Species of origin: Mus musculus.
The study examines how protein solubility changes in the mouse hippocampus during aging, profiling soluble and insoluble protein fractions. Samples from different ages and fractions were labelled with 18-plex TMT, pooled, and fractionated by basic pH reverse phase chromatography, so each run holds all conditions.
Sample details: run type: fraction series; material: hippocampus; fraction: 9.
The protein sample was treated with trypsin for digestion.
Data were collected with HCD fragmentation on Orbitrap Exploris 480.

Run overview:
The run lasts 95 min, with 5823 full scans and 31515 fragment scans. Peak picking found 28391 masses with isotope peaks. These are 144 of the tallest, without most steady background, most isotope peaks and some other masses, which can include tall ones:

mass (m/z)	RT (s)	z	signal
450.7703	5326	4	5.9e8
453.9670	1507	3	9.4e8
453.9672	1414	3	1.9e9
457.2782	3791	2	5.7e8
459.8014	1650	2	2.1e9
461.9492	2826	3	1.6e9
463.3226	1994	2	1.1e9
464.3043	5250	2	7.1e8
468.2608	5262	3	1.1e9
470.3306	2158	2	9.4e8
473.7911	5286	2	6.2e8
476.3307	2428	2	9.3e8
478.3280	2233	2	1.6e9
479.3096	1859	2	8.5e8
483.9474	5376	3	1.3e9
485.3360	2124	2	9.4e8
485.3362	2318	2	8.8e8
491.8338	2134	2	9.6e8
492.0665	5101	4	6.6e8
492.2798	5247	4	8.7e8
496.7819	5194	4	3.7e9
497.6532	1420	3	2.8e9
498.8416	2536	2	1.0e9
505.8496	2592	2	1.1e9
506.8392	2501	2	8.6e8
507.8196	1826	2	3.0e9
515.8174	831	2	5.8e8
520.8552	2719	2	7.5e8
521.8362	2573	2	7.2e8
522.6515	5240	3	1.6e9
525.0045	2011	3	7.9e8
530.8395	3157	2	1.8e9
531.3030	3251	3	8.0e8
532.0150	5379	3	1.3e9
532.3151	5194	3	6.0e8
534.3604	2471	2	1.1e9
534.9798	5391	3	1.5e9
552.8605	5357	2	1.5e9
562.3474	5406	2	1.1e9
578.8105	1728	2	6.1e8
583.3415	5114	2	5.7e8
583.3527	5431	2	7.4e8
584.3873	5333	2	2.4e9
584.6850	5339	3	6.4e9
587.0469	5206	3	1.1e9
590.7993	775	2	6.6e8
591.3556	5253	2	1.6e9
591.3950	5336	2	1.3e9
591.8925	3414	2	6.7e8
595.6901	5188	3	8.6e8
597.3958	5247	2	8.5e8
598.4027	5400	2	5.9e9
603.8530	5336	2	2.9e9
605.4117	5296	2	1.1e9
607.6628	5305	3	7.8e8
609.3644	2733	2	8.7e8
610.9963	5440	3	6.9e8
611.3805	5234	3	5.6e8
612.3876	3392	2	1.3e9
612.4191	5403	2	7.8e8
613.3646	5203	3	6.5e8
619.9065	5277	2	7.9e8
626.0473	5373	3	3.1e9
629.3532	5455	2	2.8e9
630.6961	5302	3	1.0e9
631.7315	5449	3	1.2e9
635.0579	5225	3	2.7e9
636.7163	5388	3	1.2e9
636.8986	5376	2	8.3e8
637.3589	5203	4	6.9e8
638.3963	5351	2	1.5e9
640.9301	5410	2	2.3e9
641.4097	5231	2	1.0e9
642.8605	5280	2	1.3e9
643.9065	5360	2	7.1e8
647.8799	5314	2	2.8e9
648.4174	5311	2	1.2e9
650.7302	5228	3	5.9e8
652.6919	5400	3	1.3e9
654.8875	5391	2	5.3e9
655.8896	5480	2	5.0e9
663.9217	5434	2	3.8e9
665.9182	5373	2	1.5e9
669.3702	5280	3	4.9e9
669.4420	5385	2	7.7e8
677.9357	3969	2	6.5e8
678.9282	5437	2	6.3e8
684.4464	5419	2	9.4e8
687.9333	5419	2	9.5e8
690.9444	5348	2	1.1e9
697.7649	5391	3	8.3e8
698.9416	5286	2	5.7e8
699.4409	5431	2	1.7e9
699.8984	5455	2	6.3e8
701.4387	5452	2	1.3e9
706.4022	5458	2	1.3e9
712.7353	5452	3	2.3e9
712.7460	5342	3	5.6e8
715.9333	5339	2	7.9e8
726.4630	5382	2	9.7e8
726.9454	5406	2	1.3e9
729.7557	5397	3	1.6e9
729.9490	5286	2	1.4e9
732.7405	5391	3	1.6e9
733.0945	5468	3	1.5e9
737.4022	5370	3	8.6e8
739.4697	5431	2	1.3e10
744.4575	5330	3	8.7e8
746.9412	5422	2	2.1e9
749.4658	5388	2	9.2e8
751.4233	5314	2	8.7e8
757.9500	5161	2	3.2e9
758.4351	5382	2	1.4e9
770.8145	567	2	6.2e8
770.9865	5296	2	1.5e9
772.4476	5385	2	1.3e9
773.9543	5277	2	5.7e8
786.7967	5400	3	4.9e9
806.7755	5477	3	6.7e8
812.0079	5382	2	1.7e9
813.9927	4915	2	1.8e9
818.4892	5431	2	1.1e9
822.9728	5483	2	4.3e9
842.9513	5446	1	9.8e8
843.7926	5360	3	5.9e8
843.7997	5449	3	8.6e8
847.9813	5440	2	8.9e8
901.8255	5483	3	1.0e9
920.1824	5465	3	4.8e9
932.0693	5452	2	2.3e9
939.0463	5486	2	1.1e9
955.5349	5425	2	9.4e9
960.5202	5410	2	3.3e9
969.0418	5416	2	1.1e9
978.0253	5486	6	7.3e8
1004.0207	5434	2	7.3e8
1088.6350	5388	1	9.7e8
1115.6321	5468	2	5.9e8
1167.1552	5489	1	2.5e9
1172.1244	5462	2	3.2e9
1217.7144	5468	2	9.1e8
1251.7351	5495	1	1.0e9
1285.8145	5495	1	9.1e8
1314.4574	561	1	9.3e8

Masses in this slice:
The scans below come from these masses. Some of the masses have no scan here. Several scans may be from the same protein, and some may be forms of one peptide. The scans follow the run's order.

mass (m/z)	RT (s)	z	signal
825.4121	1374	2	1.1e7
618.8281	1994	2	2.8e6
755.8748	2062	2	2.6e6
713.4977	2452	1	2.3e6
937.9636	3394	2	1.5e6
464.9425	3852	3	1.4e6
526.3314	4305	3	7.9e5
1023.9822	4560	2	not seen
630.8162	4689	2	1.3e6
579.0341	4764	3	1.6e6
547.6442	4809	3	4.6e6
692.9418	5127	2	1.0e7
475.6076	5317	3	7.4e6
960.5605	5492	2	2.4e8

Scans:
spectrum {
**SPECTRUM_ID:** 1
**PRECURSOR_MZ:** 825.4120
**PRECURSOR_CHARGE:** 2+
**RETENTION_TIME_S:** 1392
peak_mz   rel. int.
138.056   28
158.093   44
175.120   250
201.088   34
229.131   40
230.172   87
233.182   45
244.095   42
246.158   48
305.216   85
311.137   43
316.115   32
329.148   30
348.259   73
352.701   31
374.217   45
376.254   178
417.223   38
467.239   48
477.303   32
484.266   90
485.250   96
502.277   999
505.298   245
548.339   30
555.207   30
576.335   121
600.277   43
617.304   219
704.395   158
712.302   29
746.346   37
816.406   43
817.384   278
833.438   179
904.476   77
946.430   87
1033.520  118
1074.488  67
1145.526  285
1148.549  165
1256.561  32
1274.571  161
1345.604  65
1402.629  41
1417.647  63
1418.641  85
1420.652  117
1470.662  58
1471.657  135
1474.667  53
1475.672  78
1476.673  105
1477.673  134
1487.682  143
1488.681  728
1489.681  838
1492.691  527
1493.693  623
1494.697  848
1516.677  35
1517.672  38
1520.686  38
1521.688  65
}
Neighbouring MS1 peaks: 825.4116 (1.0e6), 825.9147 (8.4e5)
Match: [TMTpro]-AEAQEAEDQQAR, secure
Protein: ProSAAS (Pcsk1n, Q9QXV0)
Identified fragments:
502.277: y4+
1145.526: y10+
817.384: y7+
175.120: y1+
505.298: b2+
617.304: y5+
833.438: b5+
376.254: b1+
1148.549: b8+
1274.571: y11+
704.395: b4+
576.335: b3+
1033.520: b7+
485.250: y4-NH3+
484.266: y4-H2O+
946.430: y8+
305.216: intact tag
904.476: b6+
348.259: a1+
1074.488: y9+
246.158: y2+
374.217: y3+
158.093: y1-NH3+
816.406: precursor-H2O++
311.137: int(EAQ-H2O)
600.277: y5-NH3+
244.095: int(DQ)
229.131: y2-NH3+
746.346: y6+
201.088: int(EA)
477.303: a2+
316.115: int(AED)
1256.561: y11-H2O+
548.339: a3+
329.148: int(EAQ)

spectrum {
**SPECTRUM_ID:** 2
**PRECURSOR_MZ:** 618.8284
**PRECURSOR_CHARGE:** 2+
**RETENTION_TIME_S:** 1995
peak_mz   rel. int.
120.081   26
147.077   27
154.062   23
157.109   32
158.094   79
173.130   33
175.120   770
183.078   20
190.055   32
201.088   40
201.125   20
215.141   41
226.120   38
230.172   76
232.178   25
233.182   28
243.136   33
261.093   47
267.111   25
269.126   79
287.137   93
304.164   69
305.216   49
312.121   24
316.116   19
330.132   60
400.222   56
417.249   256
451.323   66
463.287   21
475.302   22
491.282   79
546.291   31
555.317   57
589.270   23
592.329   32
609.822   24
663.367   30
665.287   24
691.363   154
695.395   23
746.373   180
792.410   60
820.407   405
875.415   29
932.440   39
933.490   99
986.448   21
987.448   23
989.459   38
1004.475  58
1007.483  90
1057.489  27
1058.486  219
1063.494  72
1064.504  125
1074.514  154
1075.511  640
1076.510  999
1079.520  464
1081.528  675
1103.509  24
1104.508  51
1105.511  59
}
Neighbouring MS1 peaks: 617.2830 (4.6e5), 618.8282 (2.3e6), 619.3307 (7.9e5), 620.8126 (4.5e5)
Match: [TMTpro]-GEEAELER, secure
Protein: FERM domain-containing protein 4A (Frmd4a, Q8BIE6)
Identified fragments:
175.120: y1+
820.407: b5+
417.249: y3+
746.373: y6+
691.363: b4+
933.490: b6+
287.137: y2-NH3+
491.282: b2+
158.094: y1-NH3+
304.164: y2+
792.410: a5+
330.132: int(EEA)
400.222: y3-NH3+
305.216: intact tag
157.109: y1-H2O+
592.329: a3+
546.291: y4+
663.367: a4+
875.415: y7+
312.121: int(EEA-H2O)
609.822: precursor-H2O++
463.287: a2+

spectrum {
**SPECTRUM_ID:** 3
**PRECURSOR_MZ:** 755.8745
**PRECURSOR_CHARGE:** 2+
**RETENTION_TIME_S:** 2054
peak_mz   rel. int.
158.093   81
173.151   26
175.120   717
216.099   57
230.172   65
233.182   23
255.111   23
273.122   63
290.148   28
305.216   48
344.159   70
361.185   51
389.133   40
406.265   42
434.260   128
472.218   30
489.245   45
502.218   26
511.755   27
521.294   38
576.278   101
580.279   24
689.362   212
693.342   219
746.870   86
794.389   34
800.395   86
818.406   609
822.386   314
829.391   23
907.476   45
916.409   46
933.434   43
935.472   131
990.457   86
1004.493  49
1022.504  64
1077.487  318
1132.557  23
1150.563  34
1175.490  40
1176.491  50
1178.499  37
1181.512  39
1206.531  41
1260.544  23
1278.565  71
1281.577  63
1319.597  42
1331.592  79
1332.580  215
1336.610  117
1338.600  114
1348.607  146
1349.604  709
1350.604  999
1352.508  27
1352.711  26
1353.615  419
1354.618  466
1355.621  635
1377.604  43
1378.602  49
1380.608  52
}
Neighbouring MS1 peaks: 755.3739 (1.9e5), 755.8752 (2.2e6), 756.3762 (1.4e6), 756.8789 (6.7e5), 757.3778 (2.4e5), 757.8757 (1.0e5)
Match: [TMTpro]-ESGDELSQADR, secure
Protein: Dystonin (Dst, Q91ZU6)
Identified fragments:
175.120: y1+
818.406: y7+
1077.487: y10+
822.386: b5+
693.342: b4+
689.362: y6+
935.472: b6+
434.260: b1+
576.278: y5+
990.457: y9+
800.395: y7-H2O+
746.870: precursor-H2O++
158.093: y1-NH3+
344.159: y3-NH3+
1022.504: b7+
273.122: y2-NH3+
216.099: int(SQ)
361.185: y3+
1004.493: b7-H2O+
305.216: intact tag
916.409: y8-NH3+
489.245: y4+
907.476: a6+
933.434: y8+
1319.597: b10-NH3+
406.265: a1+
389.133: int(SGDE)
521.294: b2+
1150.563: b8+
794.389: a5+
472.218: y4-NH3+
290.148: y2+
1132.557: b8-H2O+

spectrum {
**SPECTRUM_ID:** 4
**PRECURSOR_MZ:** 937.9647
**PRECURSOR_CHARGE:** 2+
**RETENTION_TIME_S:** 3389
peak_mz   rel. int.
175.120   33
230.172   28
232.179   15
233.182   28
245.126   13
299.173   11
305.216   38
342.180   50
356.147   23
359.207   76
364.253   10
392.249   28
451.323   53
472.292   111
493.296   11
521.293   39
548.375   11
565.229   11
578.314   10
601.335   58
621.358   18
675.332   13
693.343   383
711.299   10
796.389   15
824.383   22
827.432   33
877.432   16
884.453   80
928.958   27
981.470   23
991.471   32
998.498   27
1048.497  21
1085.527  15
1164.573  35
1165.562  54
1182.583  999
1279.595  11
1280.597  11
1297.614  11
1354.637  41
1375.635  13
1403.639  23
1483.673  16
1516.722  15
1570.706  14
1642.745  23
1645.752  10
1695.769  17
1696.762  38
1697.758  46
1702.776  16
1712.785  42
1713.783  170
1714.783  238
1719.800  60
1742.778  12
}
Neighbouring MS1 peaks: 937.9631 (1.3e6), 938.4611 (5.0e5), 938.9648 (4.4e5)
Match: [TMTpro]-SEGDPSNGPEELPSR, secure
Protein: Raftlin (Rftn1, Q6A0D4)
Identified fragments:
1182.583: y11+
693.343: b4+
472.292: y4+
884.453: y8+
359.207: y3+
601.335: y5+
1165.562: y11-NH3+
342.180: y3-NH3+
1354.637: y13+
521.293: b2+
305.216: intact tag
1164.573: y11-H2O+
827.432: y7+
175.120: y1+
991.471: b7+
392.249: b1+
998.498: y9+
928.958: precursor-H2O++
981.470: y9-NH3+
1403.639: b11+
356.147: int(PEE)
1048.497: b8+
877.432: b6+
1483.673: y14+
1516.722: b12+
1085.527: y10+
245.126: y2-NH3+
675.332: b4-H2O+
1375.635: a11+
1280.597: y12-NH3+
493.296: a2+
1297.614: y12+
1279.595: y12-H2O+
578.314: b3+
364.253: a1+

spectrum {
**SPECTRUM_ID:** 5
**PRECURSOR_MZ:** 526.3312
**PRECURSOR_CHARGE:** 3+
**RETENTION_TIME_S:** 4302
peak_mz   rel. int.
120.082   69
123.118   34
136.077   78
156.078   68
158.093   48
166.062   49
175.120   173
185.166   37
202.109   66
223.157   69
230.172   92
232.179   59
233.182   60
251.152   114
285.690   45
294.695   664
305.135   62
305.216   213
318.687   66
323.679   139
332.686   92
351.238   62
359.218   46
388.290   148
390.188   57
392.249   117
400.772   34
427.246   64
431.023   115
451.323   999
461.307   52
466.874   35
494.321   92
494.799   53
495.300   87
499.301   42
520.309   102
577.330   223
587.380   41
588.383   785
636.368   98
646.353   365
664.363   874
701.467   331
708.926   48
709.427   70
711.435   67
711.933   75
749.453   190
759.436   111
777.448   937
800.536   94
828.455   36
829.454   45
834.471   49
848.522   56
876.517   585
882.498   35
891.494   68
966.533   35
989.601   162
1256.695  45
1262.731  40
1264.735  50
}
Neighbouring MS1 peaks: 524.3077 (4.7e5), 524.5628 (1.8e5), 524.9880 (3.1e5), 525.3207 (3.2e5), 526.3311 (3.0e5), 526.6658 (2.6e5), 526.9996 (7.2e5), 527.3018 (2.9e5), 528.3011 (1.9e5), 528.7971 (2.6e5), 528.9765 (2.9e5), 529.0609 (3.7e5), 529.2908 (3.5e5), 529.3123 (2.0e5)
Match: [TMTpro]-SQGSLVLHK[TMTpro], secure
Protein: Ras-related protein Ral-B (Ralb, Q9JIW9)
Identified fragments:
451.323: y1+
777.448: b5+
664.363: b4+
588.383: y2+
294.695: y2++
876.517: b6+
646.353: b4-H2O+
701.467: y3+
577.330: b3+
305.216: intact tag
749.453: a5+
989.601: b7+
392.249: b1+
251.152: int(LH)
759.436: b5-H2O+
520.309: b2+
636.368: a4+
800.536: y4+
223.157: int(LH-CO)
351.238: y3++
848.522: a6+
400.772: y4++

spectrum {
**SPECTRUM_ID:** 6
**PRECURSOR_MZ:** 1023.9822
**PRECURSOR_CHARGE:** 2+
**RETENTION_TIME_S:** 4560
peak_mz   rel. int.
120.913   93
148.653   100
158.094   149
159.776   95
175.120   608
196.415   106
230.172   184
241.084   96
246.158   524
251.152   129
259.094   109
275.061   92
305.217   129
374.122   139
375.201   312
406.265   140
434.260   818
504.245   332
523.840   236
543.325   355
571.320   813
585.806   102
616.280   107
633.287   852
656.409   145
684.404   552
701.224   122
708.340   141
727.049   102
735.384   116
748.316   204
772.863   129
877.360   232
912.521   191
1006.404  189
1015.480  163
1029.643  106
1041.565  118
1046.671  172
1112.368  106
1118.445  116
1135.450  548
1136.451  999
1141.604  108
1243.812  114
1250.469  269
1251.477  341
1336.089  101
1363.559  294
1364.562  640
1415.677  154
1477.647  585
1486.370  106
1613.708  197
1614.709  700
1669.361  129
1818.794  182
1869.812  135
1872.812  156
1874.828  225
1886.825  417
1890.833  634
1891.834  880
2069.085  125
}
Match: [TMTpro]-EHLLDEEEDEEEAR, secure
Protein: WD repeat-containing protein 7 (Wdr7, Q920I9)
Identified fragments:
633.287: y5+
434.260: b1+
571.320: b2+
175.120: y1+
684.404: b3+
1135.450: y9+
246.158: y2+
543.325: a2+
1251.477: y10+ isotope
504.245: y4+
375.201: y3+
1363.559: y11+
1250.469: y10+
877.360: y7+
748.316: y6+
1613.708: y13+
912.521: b5+
1006.404: y8+
158.094: y1-NH3+
656.409: a3+
406.265: a1+
374.122: int(DEE)
251.152: int(HL)
305.217: intact tag
1041.565: b6+
259.094: int(EE)
585.806: b7++
241.084: int(EE-H2O)

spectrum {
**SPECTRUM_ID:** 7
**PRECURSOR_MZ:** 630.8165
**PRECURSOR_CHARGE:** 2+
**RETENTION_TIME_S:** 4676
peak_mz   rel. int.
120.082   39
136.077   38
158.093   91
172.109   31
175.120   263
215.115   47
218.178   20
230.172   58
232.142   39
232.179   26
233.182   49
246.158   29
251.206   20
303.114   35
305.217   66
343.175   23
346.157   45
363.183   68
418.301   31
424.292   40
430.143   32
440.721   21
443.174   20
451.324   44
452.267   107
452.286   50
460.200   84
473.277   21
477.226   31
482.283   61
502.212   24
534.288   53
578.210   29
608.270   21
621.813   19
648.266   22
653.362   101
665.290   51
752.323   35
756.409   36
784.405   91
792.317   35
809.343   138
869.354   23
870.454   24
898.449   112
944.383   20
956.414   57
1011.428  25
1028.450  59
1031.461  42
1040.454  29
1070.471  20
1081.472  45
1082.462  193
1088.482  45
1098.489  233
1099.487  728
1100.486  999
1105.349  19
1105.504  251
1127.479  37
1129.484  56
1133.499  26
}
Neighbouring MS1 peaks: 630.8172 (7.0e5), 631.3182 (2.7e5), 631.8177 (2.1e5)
Match: [TMTpro]-FGSGMNMGR, secure
Protein: Heterogeneous nuclear ribonucleoprotein M (Hnrnpm, Q9D0E1)
Identified fragments:
175.120: y1+
809.343: y8+
898.449: b6+
653.362: b4+
158.093: y1-NH3+
784.405: b5+
460.200: y4-NH3+
363.183: y3+
305.217: intact tag
665.290: y6+
452.286: b1+
215.115: y2-NH3+
346.157: y3-NH3+
424.292: a1+
232.142: y2+
120.082: immonium F
756.409: a5+
303.114: int(GMN)
792.317: y8-NH3+
752.323: y7+
477.226: y4+
870.454: a6+
648.266: y6-NH3+
608.270: y5+
621.813: precursor-H2O++

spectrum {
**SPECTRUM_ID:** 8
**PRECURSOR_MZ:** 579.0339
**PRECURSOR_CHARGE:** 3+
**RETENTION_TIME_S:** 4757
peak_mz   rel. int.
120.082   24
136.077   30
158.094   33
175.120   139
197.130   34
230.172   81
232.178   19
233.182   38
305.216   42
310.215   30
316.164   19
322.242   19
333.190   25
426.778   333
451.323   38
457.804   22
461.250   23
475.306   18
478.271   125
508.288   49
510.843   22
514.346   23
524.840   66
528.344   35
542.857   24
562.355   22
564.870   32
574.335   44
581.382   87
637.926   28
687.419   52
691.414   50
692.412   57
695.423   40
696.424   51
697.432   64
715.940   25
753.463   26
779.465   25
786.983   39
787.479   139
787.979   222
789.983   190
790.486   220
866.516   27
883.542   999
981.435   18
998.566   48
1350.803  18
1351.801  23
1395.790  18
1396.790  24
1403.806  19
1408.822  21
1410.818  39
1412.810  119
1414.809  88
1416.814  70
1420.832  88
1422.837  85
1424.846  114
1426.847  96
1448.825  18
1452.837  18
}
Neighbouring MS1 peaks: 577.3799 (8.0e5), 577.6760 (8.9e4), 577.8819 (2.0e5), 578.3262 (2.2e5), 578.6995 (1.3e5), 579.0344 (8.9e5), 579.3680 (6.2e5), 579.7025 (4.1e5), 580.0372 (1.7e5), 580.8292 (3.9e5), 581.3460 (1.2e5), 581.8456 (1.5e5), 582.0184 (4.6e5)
Match: [TMTpro]-K[TMTpro]DPVLLQGTR, secure
Protein: Lysine-specific demethylase 3B (Kdm3b, Q6ZPY7)
Identified fragments:
883.542: y8+
426.778: b2++
175.120: y1+
581.382: b5++
524.840: b4++
687.419: y6+
998.566: y9+
574.335: y5+
305.216: intact tag
197.130: int(PV)
158.094: y1-NH3+
310.215: int(PVL)
637.926: b6++
866.516: y8-NH3+
333.190: y3+
461.250: y4+
316.164: y3-NH3+
475.306: b3++

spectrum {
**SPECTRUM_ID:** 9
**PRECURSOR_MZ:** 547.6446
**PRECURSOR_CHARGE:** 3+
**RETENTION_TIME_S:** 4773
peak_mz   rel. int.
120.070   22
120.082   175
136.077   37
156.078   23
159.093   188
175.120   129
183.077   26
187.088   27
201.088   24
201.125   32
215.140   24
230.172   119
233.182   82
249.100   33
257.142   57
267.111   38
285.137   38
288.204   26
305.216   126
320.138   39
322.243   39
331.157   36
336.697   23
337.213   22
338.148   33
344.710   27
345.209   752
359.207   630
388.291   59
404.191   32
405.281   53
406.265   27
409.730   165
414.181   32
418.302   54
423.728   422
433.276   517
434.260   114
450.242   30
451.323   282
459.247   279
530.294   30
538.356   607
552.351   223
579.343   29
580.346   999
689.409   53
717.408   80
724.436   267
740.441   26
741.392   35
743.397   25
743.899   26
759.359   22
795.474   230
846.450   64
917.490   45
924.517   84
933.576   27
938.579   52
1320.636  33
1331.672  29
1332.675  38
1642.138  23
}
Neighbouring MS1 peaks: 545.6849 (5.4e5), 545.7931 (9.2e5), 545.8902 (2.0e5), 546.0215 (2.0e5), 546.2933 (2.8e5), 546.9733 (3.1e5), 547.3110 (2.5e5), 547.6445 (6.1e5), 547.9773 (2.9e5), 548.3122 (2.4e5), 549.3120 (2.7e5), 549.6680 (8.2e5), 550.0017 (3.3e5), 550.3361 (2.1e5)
Match: [TMTpro]-QFHEAWSK[TMTpro], secure
Protein: Dystonin (Dst, Q91ZU6)
Identified fragments:
580.346: b2+
359.207: b3++
538.356: y2+
433.276: b1+
423.728: b4++
451.323: y1+
459.247: b5++
724.436: y3+
795.474: y4+
552.351: a2+
159.093: immonium W
120.082: immonium F
305.216: intact tag
924.517: y5+
717.408: b3+
846.450: b4+
257.142: int(FH-CO)
689.409: a3+
405.281: a1+
917.490: b5+
320.138: int(HEA-H2O)
267.111: int(HE)
285.137: int(FH)
338.148: int(HEA)
249.100: int(HE-H2O)
414.181: int(FHE)
450.242: b5-H2O++
183.077: int(EA-H2O)
201.088: int(EA)

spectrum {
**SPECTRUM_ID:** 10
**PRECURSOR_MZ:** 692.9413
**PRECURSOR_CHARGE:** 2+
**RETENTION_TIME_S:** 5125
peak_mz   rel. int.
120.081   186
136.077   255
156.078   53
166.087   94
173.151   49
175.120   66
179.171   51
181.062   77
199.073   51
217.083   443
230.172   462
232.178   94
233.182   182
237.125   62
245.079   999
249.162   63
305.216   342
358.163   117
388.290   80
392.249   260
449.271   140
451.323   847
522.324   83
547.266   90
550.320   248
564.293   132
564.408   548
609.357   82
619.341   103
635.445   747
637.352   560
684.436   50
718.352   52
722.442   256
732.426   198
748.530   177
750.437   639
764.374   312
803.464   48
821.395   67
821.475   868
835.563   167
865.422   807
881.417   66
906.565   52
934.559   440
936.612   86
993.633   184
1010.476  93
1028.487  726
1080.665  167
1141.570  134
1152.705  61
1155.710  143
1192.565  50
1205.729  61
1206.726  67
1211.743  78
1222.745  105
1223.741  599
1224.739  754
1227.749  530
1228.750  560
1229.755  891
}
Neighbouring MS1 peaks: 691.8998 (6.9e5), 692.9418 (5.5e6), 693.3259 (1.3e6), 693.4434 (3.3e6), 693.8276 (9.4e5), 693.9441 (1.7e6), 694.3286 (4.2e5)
Match: [TMTpro]-SGTSIALK[TMTpro], secure
Protein: Protein diaphanous homolog 1 (Diaph1, O08808)
Identified fragments:
821.475: b6+
451.323: y1+
635.445: y3+
750.437: b5+
637.352: b4+
564.408: y2+
934.559: b7+
305.216: intact tag
392.249: b1+
722.442: a5+
550.320: b3+
732.426: b5-H2O+
993.633: y7+
748.530: y4+
835.563: y5+
449.271: b2+
619.341: b4-H2O+
936.612: y6+
522.324: a3+
609.357: a4+
906.565: a7+
803.464: b6-H2O+

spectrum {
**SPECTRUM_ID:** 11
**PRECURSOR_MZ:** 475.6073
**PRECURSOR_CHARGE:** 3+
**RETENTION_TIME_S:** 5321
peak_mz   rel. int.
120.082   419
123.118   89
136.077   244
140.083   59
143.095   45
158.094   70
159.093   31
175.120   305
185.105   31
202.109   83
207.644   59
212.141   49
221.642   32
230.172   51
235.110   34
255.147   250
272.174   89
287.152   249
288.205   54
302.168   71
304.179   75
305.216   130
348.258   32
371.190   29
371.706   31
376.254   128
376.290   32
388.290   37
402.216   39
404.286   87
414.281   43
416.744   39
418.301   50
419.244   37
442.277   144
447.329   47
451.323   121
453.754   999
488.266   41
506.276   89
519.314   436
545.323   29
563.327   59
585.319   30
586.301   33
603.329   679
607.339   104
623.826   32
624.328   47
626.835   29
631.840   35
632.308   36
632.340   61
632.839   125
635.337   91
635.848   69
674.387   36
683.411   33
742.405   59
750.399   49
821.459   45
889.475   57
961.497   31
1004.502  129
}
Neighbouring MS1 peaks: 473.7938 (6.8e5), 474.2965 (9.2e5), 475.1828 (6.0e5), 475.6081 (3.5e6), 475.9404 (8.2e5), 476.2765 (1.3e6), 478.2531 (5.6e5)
Match: [TMTpro]-VDFRPSFPR, secure
Protein: VPS10 domain-containing receptor SorCS2 (Sorcs2, Q9EPR5)
Identified fragments:
453.754: y7++
603.329: y5+
519.314: b2+
120.082: immonium F
175.120: y1+
255.147: y2-NH3+
305.216: intact tag
1004.502: y8-NH3+
272.174: y2+
506.276: y4+
404.286: b1+
304.179: int(FR)
302.168: y5++
158.094: y1-NH3+
742.405: y6-NH3+
889.475: y7-NH3+
488.266: y4-H2O+
402.216: y3-NH3+
419.244: y3+
235.110: int(SF)
586.301: y5-NH3+
376.290: a1+
371.706: y6-NH3++
585.319: y5-H2O+

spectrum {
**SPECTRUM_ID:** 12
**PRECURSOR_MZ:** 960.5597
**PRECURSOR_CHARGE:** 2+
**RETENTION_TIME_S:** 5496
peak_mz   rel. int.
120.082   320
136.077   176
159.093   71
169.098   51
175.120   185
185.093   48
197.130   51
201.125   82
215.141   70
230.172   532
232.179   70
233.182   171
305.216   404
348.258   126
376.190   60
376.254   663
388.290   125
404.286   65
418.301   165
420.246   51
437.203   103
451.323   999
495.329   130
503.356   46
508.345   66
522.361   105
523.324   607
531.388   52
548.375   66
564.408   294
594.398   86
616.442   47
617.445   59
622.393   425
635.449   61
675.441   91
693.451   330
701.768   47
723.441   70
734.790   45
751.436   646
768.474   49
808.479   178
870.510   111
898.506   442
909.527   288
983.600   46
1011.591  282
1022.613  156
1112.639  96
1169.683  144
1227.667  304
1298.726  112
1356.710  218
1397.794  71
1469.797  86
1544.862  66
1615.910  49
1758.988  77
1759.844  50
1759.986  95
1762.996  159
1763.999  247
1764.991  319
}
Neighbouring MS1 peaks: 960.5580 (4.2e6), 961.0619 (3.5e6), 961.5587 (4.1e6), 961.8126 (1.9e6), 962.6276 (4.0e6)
Match: [TMTpro]-AFVEFLTDEIK[TMTpro], secure
Protein: Complement component 1 Q subcomponent-binding protein, mitochondrial (C1qbp, O35658)
Identified fragments:
451.323: y1+
376.254: b1+
751.436: b4+
523.324: b2+
898.506: b5+
622.393: b3+
305.216: intact tag
693.451: y3+
120.082: immonium F
1227.667: b8+
564.408: y2+
909.527: y5+
1011.591: b6+
1356.710: b9+
808.479: y4+
1022.613: y6+
1169.683: y7+
495.329: a2+
348.258: a1+
1298.726: y8+
870.510: a5+
1112.639: b7+
675.441: y3-H2O+
594.398: a3+
1469.797: b10+
1397.794: y9+
215.141: int(LT)
723.441: a4+
1544.862: y10+
376.190: int(FVE)
197.130: int(LT-H2O)
983.600: a6+

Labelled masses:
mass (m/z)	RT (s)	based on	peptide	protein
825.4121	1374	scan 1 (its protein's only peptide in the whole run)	[TMTpro]-AEAQEAEDQQAR	Pcsk1n (rests on one peptide)
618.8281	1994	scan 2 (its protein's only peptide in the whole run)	[TMTpro]-GEEAELER	Frmd4a (rests on one peptide)
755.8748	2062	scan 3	[TMTpro]-ESGDELSQADR	Dst
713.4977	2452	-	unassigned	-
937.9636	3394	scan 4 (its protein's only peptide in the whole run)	[TMTpro]-SEGDPSNGPEELPSR	Rftn1 (rests on one peptide)
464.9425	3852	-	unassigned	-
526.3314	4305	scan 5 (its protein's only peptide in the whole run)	[TMTpro]-SQGSLVLHK[TMTpro]	Ralb (rests on one peptide)
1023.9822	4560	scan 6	[TMTpro]-EHLLDEEEDEEEAR	Wdr7
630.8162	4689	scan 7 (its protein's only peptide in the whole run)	[TMTpro]-FGSGMNMGR	Hnrnpm (rests on one peptide)
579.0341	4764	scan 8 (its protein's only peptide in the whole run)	[TMTpro]-K[TMTpro]DPVLLQGTR	Kdm3b (rests on one peptide)
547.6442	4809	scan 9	[TMTpro]-QFHEAWSK[TMTpro]	Dst
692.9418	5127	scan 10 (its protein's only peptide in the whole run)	[TMTpro]-SGTSIALK[TMTpro]	Diaph1 (rests on one peptide)
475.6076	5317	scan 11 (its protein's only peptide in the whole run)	[TMTpro]-VDFRPSFPR	Sorcs2 (rests on one peptide)
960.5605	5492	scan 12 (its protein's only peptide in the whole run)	[TMTpro]-AFVEFLTDEIK[TMTpro]	C1qbp (rests on one peptide)

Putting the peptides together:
- Scans 3 and 9: 2 peptides of Dystonin (Dst, Q91ZU6). These scans cover residues 3639-3649 and 6530-6537 of its 7393 residues.